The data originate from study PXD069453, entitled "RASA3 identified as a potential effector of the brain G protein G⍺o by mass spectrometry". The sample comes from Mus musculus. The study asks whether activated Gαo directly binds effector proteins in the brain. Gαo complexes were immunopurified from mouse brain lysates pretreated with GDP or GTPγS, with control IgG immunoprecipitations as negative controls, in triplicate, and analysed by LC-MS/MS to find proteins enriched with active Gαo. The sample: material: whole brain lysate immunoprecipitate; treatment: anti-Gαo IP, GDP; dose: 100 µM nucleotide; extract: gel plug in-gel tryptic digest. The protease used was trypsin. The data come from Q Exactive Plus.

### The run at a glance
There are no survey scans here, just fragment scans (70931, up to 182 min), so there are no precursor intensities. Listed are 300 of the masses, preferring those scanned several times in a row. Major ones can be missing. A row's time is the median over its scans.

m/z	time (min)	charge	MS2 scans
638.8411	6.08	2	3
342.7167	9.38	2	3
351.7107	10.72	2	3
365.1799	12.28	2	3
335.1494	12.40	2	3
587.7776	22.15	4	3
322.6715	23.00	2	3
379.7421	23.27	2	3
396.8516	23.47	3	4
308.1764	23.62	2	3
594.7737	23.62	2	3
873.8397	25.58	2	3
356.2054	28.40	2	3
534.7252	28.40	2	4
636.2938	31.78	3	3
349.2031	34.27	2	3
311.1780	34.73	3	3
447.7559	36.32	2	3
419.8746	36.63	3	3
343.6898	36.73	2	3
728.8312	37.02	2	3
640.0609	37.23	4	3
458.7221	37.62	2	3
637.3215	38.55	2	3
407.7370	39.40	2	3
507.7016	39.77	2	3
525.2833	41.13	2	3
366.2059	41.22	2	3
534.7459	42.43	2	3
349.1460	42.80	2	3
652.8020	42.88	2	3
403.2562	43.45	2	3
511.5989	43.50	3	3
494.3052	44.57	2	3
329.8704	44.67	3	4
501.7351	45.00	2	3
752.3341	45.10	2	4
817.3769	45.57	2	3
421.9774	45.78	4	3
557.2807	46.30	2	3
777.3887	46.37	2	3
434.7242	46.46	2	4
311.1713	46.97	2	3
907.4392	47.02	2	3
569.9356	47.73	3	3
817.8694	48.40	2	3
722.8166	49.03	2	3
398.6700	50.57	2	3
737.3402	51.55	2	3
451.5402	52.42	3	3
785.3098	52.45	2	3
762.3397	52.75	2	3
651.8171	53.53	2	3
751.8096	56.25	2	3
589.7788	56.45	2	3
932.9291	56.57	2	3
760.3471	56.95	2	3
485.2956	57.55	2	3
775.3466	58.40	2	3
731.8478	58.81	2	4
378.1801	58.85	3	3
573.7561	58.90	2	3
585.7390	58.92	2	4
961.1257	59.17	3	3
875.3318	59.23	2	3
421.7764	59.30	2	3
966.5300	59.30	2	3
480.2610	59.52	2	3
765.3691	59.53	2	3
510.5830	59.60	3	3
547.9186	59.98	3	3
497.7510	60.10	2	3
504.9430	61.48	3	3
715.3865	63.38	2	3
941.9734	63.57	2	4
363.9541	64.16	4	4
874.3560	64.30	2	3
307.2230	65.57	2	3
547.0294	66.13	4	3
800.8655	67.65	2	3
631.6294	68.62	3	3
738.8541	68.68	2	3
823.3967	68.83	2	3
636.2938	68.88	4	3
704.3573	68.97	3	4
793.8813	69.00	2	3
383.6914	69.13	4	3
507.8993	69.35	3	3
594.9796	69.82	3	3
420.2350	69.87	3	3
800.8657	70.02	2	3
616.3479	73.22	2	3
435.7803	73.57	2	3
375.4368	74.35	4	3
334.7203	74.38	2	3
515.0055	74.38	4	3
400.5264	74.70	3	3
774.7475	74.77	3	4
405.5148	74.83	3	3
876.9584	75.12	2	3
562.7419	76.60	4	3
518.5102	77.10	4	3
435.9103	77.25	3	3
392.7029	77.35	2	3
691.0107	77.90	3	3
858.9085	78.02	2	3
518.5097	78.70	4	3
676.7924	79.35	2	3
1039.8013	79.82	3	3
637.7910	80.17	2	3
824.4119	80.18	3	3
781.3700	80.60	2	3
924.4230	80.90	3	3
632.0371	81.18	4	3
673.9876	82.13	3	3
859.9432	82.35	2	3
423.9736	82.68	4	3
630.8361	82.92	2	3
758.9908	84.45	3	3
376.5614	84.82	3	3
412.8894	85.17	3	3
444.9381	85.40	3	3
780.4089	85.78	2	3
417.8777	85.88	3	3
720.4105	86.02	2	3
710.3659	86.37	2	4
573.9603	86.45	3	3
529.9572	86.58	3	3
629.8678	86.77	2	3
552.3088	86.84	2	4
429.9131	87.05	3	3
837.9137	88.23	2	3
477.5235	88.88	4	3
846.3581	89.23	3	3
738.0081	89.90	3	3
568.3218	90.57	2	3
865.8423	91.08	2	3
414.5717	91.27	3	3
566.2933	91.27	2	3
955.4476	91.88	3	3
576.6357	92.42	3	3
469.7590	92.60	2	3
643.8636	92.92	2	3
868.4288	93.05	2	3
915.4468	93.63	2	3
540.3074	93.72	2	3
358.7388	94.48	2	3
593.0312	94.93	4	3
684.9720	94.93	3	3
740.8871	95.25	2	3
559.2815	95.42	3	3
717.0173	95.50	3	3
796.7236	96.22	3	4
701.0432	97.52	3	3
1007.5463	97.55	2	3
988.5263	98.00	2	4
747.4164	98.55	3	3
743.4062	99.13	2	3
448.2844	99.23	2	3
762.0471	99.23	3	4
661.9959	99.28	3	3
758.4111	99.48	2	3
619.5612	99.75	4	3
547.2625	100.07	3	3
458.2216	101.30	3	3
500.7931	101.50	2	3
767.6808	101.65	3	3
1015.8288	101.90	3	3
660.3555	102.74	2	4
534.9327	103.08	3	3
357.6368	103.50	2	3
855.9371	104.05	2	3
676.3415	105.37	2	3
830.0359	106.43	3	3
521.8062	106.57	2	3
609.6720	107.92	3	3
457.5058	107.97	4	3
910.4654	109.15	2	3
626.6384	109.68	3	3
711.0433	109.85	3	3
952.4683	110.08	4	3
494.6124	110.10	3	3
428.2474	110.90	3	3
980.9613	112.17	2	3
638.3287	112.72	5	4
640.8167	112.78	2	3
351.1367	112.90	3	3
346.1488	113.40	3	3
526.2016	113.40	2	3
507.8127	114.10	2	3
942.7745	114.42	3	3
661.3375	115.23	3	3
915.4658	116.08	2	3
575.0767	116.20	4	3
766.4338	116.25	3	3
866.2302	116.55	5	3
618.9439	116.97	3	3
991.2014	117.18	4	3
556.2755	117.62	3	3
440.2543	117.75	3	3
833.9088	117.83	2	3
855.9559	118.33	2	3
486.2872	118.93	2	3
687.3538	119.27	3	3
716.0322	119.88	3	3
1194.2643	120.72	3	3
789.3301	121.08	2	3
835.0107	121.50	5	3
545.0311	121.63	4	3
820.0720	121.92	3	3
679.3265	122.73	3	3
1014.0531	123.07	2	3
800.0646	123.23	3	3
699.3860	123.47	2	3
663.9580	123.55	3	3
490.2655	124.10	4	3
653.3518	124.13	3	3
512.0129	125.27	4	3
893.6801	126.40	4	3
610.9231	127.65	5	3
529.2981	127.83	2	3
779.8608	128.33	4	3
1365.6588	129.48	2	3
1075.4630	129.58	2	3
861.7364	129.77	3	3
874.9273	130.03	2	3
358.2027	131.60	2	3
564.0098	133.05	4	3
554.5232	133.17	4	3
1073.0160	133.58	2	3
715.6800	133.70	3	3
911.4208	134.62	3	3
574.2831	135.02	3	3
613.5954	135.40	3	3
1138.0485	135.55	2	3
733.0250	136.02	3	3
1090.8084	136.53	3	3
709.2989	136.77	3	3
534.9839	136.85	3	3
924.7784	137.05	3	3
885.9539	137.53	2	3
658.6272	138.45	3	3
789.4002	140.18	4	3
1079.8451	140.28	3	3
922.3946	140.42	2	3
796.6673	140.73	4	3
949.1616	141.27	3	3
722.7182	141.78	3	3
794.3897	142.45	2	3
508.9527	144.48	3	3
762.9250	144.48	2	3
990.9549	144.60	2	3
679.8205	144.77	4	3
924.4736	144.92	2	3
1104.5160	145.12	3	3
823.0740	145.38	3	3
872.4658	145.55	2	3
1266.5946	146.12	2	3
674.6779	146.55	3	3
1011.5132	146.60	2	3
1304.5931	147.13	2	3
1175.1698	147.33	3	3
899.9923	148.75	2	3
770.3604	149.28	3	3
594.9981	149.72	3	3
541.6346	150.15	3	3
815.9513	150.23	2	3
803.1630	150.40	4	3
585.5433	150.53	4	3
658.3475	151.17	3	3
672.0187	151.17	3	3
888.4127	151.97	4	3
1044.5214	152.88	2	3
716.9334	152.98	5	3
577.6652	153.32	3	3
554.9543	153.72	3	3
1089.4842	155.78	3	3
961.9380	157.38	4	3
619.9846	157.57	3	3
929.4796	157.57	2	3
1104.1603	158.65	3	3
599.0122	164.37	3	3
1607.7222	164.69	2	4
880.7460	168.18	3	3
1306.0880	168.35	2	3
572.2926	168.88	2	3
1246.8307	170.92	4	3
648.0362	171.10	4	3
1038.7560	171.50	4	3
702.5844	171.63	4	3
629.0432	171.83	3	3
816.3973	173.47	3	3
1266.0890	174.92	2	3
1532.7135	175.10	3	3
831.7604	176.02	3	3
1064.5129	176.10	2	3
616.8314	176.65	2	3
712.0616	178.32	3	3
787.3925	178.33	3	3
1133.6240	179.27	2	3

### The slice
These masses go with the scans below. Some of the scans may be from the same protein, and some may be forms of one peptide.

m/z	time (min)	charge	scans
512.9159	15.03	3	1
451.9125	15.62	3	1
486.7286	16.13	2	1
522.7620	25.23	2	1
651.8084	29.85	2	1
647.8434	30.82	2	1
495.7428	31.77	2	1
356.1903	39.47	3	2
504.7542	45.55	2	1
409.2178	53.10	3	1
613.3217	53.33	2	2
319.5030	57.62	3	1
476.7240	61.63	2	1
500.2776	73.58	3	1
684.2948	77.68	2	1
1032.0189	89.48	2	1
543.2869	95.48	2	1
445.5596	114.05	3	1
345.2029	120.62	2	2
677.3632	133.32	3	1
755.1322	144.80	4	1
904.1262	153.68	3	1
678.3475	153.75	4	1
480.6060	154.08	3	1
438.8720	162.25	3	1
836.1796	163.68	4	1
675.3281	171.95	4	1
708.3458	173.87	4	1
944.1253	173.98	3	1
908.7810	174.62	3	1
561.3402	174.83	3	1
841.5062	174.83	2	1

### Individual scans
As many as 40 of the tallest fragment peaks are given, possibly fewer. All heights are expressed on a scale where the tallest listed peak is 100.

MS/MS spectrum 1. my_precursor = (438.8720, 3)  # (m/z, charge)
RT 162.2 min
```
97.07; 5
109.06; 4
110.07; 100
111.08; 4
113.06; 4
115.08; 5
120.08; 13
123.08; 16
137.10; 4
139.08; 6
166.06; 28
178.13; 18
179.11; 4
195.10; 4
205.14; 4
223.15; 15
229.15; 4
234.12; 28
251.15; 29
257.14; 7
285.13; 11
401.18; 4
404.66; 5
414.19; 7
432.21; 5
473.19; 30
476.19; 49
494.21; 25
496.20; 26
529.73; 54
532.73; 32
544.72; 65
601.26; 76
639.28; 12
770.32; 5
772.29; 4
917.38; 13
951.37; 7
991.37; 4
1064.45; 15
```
Candidate: unknown

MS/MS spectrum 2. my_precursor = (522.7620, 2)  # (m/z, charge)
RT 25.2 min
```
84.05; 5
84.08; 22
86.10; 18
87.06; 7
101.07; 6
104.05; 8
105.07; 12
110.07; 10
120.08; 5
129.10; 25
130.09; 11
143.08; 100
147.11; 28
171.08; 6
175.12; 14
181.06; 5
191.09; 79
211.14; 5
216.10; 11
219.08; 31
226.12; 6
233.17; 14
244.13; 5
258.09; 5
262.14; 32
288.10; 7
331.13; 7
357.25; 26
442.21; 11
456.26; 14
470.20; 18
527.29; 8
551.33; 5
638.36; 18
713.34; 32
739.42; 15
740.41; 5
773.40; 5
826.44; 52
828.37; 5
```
Candidate: SMSTSGHPIK
Posterior probability: 99%
Assigned peaks: a2 191.09, y8 826.44, b2 219.08, y1 147.11, y3 357.25, y1-H2O 129.10, immonium K-NH3 84.08, immonium L/I 86.10, y6 638.36, y7 739.42, y1-NH3 130.09, immonium H 110.07, immonium M 104.05, b3-H2O 288.10, y5 551.33, internal PI 211.14

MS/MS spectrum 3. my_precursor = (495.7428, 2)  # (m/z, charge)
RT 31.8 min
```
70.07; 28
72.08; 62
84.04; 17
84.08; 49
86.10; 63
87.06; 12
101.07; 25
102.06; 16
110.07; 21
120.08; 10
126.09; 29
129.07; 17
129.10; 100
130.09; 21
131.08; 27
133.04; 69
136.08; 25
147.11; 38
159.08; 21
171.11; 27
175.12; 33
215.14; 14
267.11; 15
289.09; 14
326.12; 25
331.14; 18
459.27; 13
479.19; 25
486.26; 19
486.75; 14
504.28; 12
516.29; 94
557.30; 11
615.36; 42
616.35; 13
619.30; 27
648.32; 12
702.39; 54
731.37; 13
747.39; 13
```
Candidate: GAC[Carbamidomethyl]SVGANVR
Posterior probability: 99%
Assigned peaks: y5 516.29, immonium C(cam) 133.04, immonium V 72.08, y7 702.39, y6 615.36, y1 175.12, a2 101.07, b2 129.07, b3 289.09, y4 459.27, immonium N 87.06

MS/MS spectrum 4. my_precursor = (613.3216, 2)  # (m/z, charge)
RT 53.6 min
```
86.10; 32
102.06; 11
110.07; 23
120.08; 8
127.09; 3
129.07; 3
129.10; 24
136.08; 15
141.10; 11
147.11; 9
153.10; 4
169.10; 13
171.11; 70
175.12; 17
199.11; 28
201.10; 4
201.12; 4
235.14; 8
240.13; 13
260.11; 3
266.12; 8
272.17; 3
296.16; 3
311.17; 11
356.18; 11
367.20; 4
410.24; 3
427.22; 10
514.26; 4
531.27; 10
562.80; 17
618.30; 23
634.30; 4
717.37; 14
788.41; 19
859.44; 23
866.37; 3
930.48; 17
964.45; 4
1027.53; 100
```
Candidate: TPPAAAVSPMQR
Posterior probability: 99%
Assigned peaks: y10 1027.53, a2 171.11, b2 199.11, y5 618.30, y8 859.44, y7 788.41, y11++ 562.80, y1 175.12, y9 930.48, y6 717.37, internal PA 169.10, internal PAA 240.13, internal PAAA 311.17, internal PA-CO 141.10, y4 531.27, b4 367.20, b3 296.16, internal PAAAV 410.24, internal MQ 260.11

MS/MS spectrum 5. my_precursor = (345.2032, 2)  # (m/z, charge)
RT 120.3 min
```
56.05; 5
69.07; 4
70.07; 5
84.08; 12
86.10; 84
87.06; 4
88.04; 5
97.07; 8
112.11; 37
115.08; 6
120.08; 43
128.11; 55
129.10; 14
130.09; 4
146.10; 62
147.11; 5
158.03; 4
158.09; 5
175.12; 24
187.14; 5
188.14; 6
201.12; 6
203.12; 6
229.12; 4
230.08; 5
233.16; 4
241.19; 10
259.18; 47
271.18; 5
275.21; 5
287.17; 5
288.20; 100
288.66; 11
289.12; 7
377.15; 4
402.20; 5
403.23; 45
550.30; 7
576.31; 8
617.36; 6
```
Candidate: no confident match

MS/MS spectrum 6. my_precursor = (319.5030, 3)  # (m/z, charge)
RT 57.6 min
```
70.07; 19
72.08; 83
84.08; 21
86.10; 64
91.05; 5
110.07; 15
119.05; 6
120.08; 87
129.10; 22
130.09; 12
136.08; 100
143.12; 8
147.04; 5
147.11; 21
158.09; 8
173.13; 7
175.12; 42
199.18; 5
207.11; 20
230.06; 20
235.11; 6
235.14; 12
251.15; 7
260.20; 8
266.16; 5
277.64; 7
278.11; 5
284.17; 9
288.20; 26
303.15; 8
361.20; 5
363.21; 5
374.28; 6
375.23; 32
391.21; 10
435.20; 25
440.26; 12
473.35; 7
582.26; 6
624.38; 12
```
Candidate: YRDFSLR
Posterior probability: 98%
Assigned peaks: immonium Y 136.08, immonium F 120.08, immonium L/I 86.10, y1 175.12, y3 375.23, y2 288.20, b3 435.20, internal FS-CO 207.11, b2-NH3 303.15, y1-NH3 158.09, b4 582.26, internal FS 235.11

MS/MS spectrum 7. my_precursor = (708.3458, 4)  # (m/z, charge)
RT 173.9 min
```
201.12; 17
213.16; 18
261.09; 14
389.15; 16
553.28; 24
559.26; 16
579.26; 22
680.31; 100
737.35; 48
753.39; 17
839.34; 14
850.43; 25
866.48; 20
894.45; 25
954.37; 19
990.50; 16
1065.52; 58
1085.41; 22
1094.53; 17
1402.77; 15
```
Candidate: DLEEHIISAGLADMVAAAETITTDSEK
Posterior probability: 90%
Assigned peaks: y6 680.31, b10 1065.52, b6 737.35, y8 894.45, b7 850.43, y5 579.26, y10 1094.53, a2 201.12, b9-H2O 990.50

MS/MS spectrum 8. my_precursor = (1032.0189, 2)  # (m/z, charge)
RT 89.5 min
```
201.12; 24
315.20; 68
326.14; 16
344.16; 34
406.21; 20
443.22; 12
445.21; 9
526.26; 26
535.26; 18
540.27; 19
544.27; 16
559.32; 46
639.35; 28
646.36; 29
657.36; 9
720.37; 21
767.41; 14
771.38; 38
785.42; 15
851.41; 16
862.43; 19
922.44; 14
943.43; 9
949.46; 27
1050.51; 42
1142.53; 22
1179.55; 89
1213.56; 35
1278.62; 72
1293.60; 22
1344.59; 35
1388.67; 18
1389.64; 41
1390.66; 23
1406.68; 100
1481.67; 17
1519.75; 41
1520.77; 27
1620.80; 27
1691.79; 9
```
Candidate: VTGGQTIQVETSSESPFPAK
Posterior probability: 99%
Assigned peaks: y13 1406.68, y11 1179.55, y12 1278.62, y3 315.20, y5 559.32, y10 1050.51, y13-NH3 1389.64, y14 1519.75, internal TGGQ 344.16, y6 646.36, b7-H2O 639.35, y15 1620.80, y9 949.46, b6-H2O 526.26, b2 201.12, y8 862.43, y13-H2O 1388.67, b6 544.27, b8 785.42, b8-H2O 767.41, b5 443.22, b7 657.36

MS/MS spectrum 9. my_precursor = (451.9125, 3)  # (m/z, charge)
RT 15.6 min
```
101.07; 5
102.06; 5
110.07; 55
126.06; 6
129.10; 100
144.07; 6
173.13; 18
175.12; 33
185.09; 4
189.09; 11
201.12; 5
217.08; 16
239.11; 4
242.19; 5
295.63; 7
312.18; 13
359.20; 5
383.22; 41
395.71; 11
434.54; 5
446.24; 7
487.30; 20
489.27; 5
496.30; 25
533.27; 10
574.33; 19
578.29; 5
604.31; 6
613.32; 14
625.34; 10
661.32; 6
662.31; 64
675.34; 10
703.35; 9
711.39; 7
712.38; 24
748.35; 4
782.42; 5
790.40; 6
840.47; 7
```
Candidate: KSEVQAHSPSRK
Posterior probability: 99%
Assigned peaks: y1-H2O 129.10, immonium H 110.07, y4 487.30, y5 574.33, y11++ 613.32, b6-H2O 625.34, y6 711.39, precursor-NH3+++ 446.24, b11++ 604.31, y7 782.42, immonium Q 101.07, immonium E 102.06

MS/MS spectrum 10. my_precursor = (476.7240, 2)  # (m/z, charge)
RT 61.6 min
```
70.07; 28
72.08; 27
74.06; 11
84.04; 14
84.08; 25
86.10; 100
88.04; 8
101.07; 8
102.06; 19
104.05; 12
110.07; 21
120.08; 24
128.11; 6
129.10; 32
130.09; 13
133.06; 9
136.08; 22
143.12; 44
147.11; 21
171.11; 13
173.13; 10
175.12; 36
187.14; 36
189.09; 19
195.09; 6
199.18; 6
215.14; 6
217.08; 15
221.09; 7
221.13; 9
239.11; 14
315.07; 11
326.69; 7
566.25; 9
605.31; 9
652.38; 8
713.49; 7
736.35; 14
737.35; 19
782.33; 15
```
Candidate: GLSEDFQ[Deamidated]R
Posterior probability: 25%
Assigned peaks: immonium L/I 86.10, a2 143.12, y1 175.12, immonium F 120.08, immonium E 102.06, y6 782.33, immonium E-H2O 84.04, b2 171.11, y4 566.25, immonium D 88.04

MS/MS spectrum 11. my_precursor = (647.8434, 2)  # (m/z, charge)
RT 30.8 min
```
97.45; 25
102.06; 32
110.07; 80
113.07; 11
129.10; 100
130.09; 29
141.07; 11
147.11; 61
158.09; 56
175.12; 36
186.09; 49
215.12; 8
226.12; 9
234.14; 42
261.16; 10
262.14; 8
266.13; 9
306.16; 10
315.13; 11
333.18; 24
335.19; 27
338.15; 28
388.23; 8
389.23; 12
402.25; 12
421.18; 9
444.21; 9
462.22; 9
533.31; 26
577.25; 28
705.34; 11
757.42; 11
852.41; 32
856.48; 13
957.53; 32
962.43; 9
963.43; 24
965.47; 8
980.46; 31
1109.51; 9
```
Candidate: EAHTVTAHLTSK
Posterior probability: 99%
Assigned peaks: y1-H2O 129.10, immonium H 110.07, y1 147.11, y2 234.14, y9 957.53, a1 102.06, y1-NH3 130.09, b3 338.15, y3 335.19, y8 856.48, y7 757.42, b4-H2O 421.18

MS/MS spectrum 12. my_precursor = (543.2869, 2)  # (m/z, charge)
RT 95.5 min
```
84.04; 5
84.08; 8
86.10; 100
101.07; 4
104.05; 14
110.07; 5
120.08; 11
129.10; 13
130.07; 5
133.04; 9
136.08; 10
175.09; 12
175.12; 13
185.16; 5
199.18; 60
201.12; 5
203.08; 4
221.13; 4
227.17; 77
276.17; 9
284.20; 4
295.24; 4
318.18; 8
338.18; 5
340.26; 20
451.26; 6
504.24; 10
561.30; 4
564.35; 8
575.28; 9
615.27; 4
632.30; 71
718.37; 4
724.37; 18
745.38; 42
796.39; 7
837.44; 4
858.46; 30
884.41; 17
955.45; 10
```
Candidate: FTLYAVDTR
Posterior probability: 85%
Assigned peaks: immonium L/I 86.10, y1 175.12, immonium F 120.08, immonium Y 136.08, y2 276.17, y7 837.44, y5 561.30, a2 221.13

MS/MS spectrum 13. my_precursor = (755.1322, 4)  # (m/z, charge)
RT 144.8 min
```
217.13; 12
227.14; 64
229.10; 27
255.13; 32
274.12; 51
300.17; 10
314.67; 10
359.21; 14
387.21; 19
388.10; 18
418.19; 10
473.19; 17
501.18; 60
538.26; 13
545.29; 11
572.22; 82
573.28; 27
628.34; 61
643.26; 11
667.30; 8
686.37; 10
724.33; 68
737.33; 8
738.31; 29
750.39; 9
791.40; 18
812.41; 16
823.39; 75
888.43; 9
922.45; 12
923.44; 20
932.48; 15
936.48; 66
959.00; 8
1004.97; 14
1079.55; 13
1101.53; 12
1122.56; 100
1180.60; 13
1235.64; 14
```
Candidate: DLQGMEGEKLPPVPFAQTFGTNLEDRK
Posterior probability: 60%
Assigned peaks: b21++ 1122.56, y14++ 812.41, y8 932.48, y9 1079.55, y10 1180.60, b10 1101.53, y17++ 959.00

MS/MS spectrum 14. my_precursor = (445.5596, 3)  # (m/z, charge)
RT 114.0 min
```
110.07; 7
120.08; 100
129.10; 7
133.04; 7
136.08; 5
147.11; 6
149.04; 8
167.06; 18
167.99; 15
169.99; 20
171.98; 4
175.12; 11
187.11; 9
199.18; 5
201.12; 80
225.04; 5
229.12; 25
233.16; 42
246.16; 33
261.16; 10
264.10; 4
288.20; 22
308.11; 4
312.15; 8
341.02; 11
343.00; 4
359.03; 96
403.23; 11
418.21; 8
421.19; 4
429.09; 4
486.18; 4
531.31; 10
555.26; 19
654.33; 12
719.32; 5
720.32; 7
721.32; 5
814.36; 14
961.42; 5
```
Candidate: FLLFC[Carbamidomethyl]VHGDAR
Posterior probability: 99%
Assigned peaks: immonium F 120.08, a2 233.16, y2 246.16, y5 555.26, y7 814.36, y6 654.33, y1 175.12, b2 261.16, y4 418.21, immonium C(cam) 133.04, immonium H 110.07, internal LFC[Carbamidomethyl] 421.19

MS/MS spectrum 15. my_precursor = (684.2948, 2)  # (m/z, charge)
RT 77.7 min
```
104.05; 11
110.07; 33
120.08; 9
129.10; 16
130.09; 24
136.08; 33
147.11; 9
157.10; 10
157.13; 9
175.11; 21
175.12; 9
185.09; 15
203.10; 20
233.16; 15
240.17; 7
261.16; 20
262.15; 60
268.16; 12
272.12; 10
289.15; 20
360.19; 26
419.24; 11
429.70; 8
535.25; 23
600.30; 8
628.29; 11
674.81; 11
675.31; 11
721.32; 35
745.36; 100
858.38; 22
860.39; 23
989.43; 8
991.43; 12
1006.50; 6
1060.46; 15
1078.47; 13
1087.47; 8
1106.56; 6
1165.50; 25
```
Candidate: TTSSMDPNDMLR
Posterior probability: 90%
Assigned peaks: y6 745.36, y10 1165.50, y7 860.39, a2 175.11, b2 203.10, y9-H2O 1060.46, b2-H2O 185.09, y9 1078.47, y8 991.43, immonium M 104.05, y3 419.24, b3-H2O 272.12, y1 175.12

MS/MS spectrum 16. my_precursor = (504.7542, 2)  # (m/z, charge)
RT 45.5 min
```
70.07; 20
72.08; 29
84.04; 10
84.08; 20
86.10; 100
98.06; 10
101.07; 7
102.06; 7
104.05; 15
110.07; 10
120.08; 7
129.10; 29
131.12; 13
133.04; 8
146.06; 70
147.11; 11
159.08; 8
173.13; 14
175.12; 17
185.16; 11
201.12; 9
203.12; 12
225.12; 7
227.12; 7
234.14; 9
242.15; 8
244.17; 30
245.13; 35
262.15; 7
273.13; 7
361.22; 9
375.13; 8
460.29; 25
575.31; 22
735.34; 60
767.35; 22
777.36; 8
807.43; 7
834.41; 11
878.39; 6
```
Candidate: IQSSDSFPK
Posterior probability: 90%
Assigned peaks: immonium L/I 86.10, y2 244.17, y1-H2O 129.10, y7 767.35, immonium K-NH3 84.08, immonium P 70.07, y1 147.11, immonium Q-NH3 84.04, b2 242.15, immonium Q 101.07, immonium F 120.08, b2-NH3 225.12, y8-NH3 878.39

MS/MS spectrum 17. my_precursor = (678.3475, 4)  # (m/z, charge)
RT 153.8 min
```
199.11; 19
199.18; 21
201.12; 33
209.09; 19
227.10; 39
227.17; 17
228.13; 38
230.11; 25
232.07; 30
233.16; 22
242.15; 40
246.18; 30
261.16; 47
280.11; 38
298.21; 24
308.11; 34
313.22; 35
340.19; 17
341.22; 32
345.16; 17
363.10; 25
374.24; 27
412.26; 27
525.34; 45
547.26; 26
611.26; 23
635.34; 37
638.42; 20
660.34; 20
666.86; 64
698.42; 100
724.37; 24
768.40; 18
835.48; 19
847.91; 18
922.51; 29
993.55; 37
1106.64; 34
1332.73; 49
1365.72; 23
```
Candidate: ALGVALLAC[Carbamidomethyl]FC[Carbamidomethyl]SDPELASHPQVLNK
Posterior probability: 99%
Assigned peaks: y6 698.42, y12++ 666.86, y12 1332.73, y2 261.16, b6 525.34, b3 242.15, internal PE 227.10, internal QV 228.13, internal C[Carbamidomethyl]F-CO 280.11, y9 993.55, a4 313.22, y10 1106.64, internal C[Carbamidomethyl]F 308.11, b4 341.22, internal AC[Carbamidomethyl] 232.07, y8 922.51, b5 412.26, y3 374.24, internal C[Carbamidomethyl]SD 363.10, internal ALL 298.21, internal LL-CO 199.18, b7 638.42, internal PE-H2O 209.09, y7 835.48, internal PE-CO 199.11, y15++ 847.91, internal LL 227.17, internal LAC[Carbamidomethyl] 345.16, internal PEL 340.19

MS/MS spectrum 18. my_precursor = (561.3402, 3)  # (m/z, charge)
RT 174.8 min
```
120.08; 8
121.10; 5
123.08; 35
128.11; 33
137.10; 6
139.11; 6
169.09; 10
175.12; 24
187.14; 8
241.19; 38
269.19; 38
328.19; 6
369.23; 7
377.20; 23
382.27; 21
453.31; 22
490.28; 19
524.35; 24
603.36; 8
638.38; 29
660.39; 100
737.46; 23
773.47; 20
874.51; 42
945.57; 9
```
Candidate: [Acetyl]-LLLAANVATLGLLMAR
Posterior probability: 85%
Assigned peaks: y6 660.39, y8 874.51, a2 241.19, b2 269.19, a1 128.11, b6 638.38, y1 175.12, b5 524.35, b7 737.46, y3 377.20, b4 453.31, b3 382.27, y7 773.47, y4 490.28, y5 603.36

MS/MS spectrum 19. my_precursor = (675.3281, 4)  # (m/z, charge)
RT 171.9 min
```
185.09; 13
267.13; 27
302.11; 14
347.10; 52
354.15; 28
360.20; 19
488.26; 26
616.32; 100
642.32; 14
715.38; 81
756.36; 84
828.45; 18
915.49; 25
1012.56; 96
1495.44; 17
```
Candidate: DAC[Carbamidomethyl]FTSLMNTLMTSLPSLVQQQGR
Posterior probability: 90%
Assigned peaks: y5 616.32, y9 1012.56, y6 715.38, b3 347.10, y4 488.26, y8 915.49, y3 360.20, y7 828.45, internal PS 185.09

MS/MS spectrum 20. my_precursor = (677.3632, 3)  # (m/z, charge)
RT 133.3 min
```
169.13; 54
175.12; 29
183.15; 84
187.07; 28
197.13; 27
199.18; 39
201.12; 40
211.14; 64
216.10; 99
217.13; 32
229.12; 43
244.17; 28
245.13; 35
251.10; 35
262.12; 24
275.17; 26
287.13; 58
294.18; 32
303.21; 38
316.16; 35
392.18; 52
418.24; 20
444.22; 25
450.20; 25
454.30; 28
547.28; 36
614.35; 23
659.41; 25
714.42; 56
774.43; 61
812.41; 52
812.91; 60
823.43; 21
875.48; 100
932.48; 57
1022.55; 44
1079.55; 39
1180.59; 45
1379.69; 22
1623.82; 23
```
Candidate: LPPVPFAQTFGTNLEDRK
Posterior probability: 99%
Assigned peaks: a2 183.15, b2 211.14, y14++ iso1 812.91, y8 932.48, y14++ 812.41, y10 1180.59, y9 1079.55, y2 303.21, y4 547.28, internal PFA 316.16, internal PPV 294.18, internal PFAQ 444.22, y14 1623.82, y12 1379.69, y3 418.24

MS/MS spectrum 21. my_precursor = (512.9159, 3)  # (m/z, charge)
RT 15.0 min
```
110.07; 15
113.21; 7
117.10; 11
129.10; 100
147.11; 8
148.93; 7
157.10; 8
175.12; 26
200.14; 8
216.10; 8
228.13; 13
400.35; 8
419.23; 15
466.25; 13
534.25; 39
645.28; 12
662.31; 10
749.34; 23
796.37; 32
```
Candidate: KAPGSTSGTSQDGNTK selected as M+1
Posterior probability: 90%
Assigned peaks: y1-H2O 129.10, y5 534.25, y7 749.34, y4 419.23, y6-NH3 645.28, y6 662.31, y1 147.11, b2 200.14

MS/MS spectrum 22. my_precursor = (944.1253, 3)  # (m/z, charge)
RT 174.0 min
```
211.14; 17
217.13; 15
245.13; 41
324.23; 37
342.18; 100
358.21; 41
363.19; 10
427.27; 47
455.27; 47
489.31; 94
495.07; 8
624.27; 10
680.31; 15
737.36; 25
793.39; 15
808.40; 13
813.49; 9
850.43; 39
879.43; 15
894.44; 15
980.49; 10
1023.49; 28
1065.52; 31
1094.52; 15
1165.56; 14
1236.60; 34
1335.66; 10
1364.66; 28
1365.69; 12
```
Same neutral mass as scan 7, at another charge and at about the same time. Shared peaks include scan 7's b6, b7, b10, y6, y8 and y10.
Candidate: DLEEHIISAGLADMVAAAETITTDSEK
Posterior probability: 99%
Assigned peaks: b7 850.43, y12 1236.60, b10 1065.52, b13 1364.66, y9 1023.49, b6 737.36, y10 1094.52, y6 680.31, y8 894.44, y7 793.39, y11 1165.56, y13 1335.66, b5 624.27, y3 363.19

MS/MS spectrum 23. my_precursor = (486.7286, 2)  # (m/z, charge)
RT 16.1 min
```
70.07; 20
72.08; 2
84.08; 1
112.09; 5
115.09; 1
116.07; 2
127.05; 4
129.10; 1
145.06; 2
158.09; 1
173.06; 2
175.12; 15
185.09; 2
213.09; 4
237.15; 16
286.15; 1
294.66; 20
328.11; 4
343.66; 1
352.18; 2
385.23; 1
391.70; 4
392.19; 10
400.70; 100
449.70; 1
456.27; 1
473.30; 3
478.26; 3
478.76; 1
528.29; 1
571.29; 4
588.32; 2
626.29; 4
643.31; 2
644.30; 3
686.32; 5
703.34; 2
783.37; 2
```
Candidate: GDPDDAARR
Posterior probability: 99%
Assigned peaks: y7++ 400.70, y5++ 294.66, immonium P 70.07, y4++ 237.15, y1 175.12, y7-NH3++ 392.19, immonium R-NH3 112.09, y6-NH3 686.32, internal DP 213.09, internal DPD 328.11, internal PDDAAR 626.29, y5-NH3 571.29, y7-H2O++ 391.70, y4 473.30, y5 588.32, a2 145.06, b2 173.06, internal DP-CO 185.09, y6 703.34, y6++ 352.18, y7-NH3 783.37, y5-NH3++ 286.15, y4-NH3 456.27, y3-NH3 385.23, y8-NH3++ 449.70, y6-NH3++ 343.66, y1-NH3 158.09

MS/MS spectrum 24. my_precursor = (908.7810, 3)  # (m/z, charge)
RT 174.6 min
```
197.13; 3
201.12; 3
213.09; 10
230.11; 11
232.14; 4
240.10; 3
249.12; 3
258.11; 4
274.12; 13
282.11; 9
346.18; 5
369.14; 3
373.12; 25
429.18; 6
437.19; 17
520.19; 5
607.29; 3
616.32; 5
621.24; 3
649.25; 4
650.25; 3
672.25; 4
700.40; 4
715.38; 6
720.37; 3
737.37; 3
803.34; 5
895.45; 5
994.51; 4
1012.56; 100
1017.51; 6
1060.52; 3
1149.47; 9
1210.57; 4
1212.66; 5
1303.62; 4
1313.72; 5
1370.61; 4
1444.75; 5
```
Candidate: [Delta:H(2)C(2)]-DAC[Carbamidomethyl]FTSLMNTLMTSLPSLVQQQGR
Posterior probability: 40%
Assigned peaks: y9 1012.56, b3 373.12, b2 213.09, b10-H2O 1149.47, y6 715.38, y11 1212.66, b7-H2O 803.34, y12 1313.72, y5 616.32, y13 1444.75, b4 520.19, y2 232.14, b5 621.24, internal FT 249.12, internal SL 201.12

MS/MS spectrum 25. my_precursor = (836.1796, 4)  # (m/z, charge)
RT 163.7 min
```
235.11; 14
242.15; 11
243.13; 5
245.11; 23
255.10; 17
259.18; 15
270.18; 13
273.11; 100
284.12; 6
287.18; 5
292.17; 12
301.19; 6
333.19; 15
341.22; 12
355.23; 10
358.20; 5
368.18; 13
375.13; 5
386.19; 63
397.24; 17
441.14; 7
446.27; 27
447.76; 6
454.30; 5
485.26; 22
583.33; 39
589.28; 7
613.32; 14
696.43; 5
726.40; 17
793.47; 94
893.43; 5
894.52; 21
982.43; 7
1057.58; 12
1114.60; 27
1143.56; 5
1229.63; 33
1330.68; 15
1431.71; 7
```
Candidate: unassigned

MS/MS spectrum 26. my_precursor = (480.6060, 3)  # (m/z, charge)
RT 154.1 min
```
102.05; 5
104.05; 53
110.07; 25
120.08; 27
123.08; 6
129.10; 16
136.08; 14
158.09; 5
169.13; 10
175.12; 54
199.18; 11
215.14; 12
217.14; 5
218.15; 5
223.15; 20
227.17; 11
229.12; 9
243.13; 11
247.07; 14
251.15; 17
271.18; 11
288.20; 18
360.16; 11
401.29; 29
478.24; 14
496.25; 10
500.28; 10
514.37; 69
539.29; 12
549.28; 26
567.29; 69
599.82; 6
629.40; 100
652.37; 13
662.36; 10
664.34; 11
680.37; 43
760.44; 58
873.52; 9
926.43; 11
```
Candidate: HIGTSAIMDLLLR
Posterior probability: 50%
Runners-up: HIGTSALMDLLLR (50%)
Leucine and isoleucine cannot be told apart here.
Assigned peaks under the best match: y5 629.40, b6 567.29, y4 514.37, y6 760.44, y1 175.12, immonium M 104.05, b7 680.37, y3 401.29, b6-H2O 549.28, immonium H 110.07, a2 223.15, y2 288.20, b2 251.15, b5-H2O 478.24, internal MD 247.07, a7 652.37, a6 539.29, y2-NH3 271.18, internal LL-CO 199.18, internal IMD 360.16, internal LL 227.17, b9 926.43, b7-H2O 662.36, b5 496.25, internal DL 229.12, y7 873.52, y1-NH3 158.09

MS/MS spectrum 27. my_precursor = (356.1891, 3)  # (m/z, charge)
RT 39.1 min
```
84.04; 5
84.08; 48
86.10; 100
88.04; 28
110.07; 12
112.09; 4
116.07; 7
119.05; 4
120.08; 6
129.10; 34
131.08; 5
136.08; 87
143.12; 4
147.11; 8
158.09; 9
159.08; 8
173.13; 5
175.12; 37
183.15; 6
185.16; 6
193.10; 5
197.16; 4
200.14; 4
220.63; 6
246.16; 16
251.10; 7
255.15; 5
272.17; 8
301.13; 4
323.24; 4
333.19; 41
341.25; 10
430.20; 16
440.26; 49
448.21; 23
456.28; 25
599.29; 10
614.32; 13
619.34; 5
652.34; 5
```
Candidate: KLVDYDSAR
Posterior probability: 99%
Assigned peaks: immonium L/I 86.10, immonium Y 136.08, immonium K-NH3 84.08, y3 333.19, y1 175.12, immonium D 88.04, b4 456.28, y4 448.21, y4-H2O 430.20, y2 246.16, b3 341.25, y1-NH3 158.09, internal SA 159.08, internal SA-CO 131.08, b5 619.34, immonium R-NH3 112.09, b3-H2O 323.24

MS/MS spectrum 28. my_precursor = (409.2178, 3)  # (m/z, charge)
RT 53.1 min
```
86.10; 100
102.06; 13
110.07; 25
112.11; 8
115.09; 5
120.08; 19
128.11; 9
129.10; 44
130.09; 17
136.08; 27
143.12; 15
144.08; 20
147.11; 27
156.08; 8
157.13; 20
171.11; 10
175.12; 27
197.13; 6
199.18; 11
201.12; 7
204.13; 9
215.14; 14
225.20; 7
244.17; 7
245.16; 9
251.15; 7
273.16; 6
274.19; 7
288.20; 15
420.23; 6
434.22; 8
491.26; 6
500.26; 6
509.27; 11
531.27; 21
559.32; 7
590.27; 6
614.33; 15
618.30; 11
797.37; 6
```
Same neutral mass as scan 4, in a different charge state and at about the same time. The peaks in common include scan 4's y1, y4 and y5.
Candidate: TPPAAAVSPMQR
Posterior probability: 90%
Assigned peaks: y1 175.12, y4 531.27, b6 509.27, y5 618.30, a2 171.11, y3 434.22, b5-H2O 420.23, b6-H2O 491.26

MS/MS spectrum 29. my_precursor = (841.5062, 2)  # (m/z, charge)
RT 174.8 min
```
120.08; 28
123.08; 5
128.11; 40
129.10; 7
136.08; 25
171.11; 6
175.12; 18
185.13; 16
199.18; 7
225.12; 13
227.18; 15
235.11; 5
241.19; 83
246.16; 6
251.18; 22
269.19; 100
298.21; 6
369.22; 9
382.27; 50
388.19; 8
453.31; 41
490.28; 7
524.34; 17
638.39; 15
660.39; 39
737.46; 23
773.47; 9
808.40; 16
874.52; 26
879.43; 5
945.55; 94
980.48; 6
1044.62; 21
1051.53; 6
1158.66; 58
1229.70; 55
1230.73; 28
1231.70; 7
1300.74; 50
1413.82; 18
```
Same neutral mass as scan 18, at another charge and at about the same time. The peaks in common include that scan's b5, b6, b7, y1, y4, y6, y7 and y8.
Candidate: [Acetyl]-LLLAANVATLGLLMAR
Posterior probability: 85%
Assigned peaks: b2 269.19, y9 945.55, a2 241.19, y11 1158.66, y12 1229.70, b3 382.27, y13 1300.74, b4 453.31, a1 128.11, y6 660.39, y8 874.52, b7 737.46, b2-H2O 251.18, y10 1044.62, y14 1413.82, y1 175.12, b5 524.34, internal LA 185.13, internal LL 227.18, b6 638.39, y7 773.47, y4 490.28, internal LL-CO 199.18, internal VA 171.11, y2 246.16, internal LLA 298.21

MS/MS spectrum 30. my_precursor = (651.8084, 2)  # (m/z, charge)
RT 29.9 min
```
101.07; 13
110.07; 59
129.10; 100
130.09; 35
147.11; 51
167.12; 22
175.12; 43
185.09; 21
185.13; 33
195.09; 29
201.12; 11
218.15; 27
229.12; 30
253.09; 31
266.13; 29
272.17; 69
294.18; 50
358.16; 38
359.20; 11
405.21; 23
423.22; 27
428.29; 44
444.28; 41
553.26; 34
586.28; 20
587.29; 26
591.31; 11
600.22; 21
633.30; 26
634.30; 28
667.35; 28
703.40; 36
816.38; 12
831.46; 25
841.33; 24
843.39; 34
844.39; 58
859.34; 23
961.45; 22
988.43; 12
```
Candidate: SC[Carbamidomethyl]SHQTSAPSLK
Posterior probability: 90%
Assigned peaks: y1-H2O 129.10, immonium H 110.07, y1 147.11, y4 444.28, y7 703.40, y1-NH3 130.09, y8 831.46, b8-H2O 841.33, b8 859.34, b5 600.22, immonium Q 101.07

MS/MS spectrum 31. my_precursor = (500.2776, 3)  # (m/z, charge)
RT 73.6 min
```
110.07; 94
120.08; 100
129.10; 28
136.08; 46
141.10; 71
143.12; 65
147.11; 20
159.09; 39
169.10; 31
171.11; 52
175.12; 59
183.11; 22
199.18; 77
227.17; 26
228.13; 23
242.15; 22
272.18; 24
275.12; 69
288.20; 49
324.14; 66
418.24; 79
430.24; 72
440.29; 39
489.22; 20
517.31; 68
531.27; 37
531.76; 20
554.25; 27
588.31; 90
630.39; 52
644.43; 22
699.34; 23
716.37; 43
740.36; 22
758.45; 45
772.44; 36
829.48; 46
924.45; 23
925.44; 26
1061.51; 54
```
Candidate: LLSTSPALQGTPASR
Posterior probability: 90%
Assigned peaks: y6 588.31, a2 199.18, y4 430.24, y1 175.12, y7 716.37, b2 227.17, y7-NH3 699.34

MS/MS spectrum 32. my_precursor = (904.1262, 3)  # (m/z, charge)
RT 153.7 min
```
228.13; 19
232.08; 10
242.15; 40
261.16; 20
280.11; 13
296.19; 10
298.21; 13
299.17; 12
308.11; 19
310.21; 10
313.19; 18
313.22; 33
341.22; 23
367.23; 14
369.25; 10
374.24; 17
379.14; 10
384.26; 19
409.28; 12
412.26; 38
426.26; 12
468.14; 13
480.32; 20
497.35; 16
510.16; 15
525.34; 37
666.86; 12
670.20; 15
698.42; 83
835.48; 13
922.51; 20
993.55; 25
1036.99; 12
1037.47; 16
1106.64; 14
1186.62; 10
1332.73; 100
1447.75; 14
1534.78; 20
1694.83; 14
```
Same neutral mass as scan 17, in a different charge state and at about the same time. Shared peaks include that scan's y3, y6, y7, y8, y9, y10, y12 and y12++.
Candidate: ALGVALLAC[Carbamidomethyl]FC[Carbamidomethyl]SDPELASHPQVLNK
Posterior probability: 99%
Assigned peaks: y12 1332.73, y6 698.42, b3 242.15, b5 412.26, b6 525.34, a4 313.22, y9 993.55, b4 341.22, y8 922.51, y14 1534.78, y2 261.16, internal QV 228.13, internal C[Carbamidomethyl]F 308.11, a5 384.26, y3 374.24, a6 497.35, internal FC[Carbamidomethyl]SD 510.16, y15 1694.83, y13 1447.75, y10 1106.64, y7 835.48, internal C[Carbamidomethyl]F-CO 280.11, internal C[Carbamidomethyl]FC[Carbamidomethyl] 468.14, internal ALL 298.21, y12++ 666.86, y18++ 1036.99, internal AC[Carbamidomethyl]F 379.14, internal AC[Carbamidomethyl] 232.08, internal ALLA 369.25

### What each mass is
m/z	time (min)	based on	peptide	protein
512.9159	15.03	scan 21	KAPGSTSGTSQDGNTK selected as M+1	Trio
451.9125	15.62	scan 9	KSEVQAHSPSRK	Map2
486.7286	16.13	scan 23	GDPDDAARR	Ncdn
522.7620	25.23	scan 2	SMSTSGHPIK	Mark1
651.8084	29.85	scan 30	SC[Carbamidomethyl]SHQTSAPSLK	Rragc
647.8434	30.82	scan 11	EAHTVTAHLTSK	Baiap3
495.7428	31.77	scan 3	GAC[Carbamidomethyl]SVGANVR	Tbcd
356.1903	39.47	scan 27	KLVDYDSAR	Amph (or a close relative)
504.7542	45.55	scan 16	IQSSDSFPK	Trio
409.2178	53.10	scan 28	TPPAAAVSPMQR	Specc1l
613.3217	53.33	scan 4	TPPAAAVSPMQR	Specc1l
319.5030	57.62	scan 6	YRDFSLR	Trio (or a close relative)
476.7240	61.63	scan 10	GLSEDFQ[Deamidated]R (only a guess)	Ncdn, if the peptide is right
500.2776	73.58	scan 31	LLSTSPALQGTPASR	Ncdn
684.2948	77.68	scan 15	TTSSMDPNDMLR	Mark1
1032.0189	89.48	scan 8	VTGGQTIQVETSSESPFPAK	Map2
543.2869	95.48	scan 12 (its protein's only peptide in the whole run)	FTLYAVDTR	Astn2 (rests on one peptide)
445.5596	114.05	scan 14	FLLFC[Carbamidomethyl]VHGDAR	Mark1
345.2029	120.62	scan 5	unknown	-
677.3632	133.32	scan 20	LPPVPFAQTFGTNLEDRK	Map2
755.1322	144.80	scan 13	DLQGMEGEKLPPVPFAQTFGTNLEDRK (uncertain)	Map2, if the peptide is right
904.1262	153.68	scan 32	ALGVALLAC[Carbamidomethyl]FC[Carbamidomethyl]SDPELASHPQVLNK	Ncdn
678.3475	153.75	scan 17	ALGVALLAC[Carbamidomethyl]FC[Carbamidomethyl]SDPELASHPQVLNK	Ncdn
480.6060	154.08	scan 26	HIGTSAIMDLLLR (I or L uncertain)	Ppp6r2 (or a close relative)
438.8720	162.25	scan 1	unknown	-
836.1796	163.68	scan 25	unknown	-
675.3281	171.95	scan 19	DAC[Carbamidomethyl]FTSLMNTLMTSLPSLVQQQGR	Ncdn
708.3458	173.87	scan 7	DLEEHIISAGLADMVAAAETITTDSEK	Cul5
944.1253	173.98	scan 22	DLEEHIISAGLADMVAAAETITTDSEK	Cul5
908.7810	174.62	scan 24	[Delta:H(2)C(2)]-DAC[Carbamidomethyl]FTSLMNTLMTSLPSLVQQQGR (only a guess)	Ncdn, if the peptide is right
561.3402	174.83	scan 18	[Acetyl]-LLLAANVATLGLLMAR	Ncdn
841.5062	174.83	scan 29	[Acetyl]-LLLAANVATLGLLMAR	Ncdn

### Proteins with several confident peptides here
- Scans 2, 14 and 15: 3 peptides of Serine/threonine-protein kinase MARK1 (Mark1, Q8VHJ5). These scans cover residues 554-563, 708-719 and 738-748 of its 795 residues.
- Scans 6, 16 and 21: 3 peptides of Triple functional domain protein (Trio, Q0KL02). These scans cover residues 286-294, 1228-1234 and 2423-2438 of its 3102 residues. 1 of the peptides could also come from a close relative.
- Scans 8, 9 and 20: 3 peptides of Microtubule-associated protein 2 (Map2, P20357). These scans cover residues 219-236, 776-795 and 1478-1489 of its 1828 residues. Scan 13 may belong here too.
- Scans 17, 18, 19, 23, 29, 31 and 32: 5 peptides of Neurochondrin (Ncdn, Q9Z0E0). These scans cover residues 105-129, 141-149 and 539-593 of its 729 residues. Scans 10 and 24 may belong here too.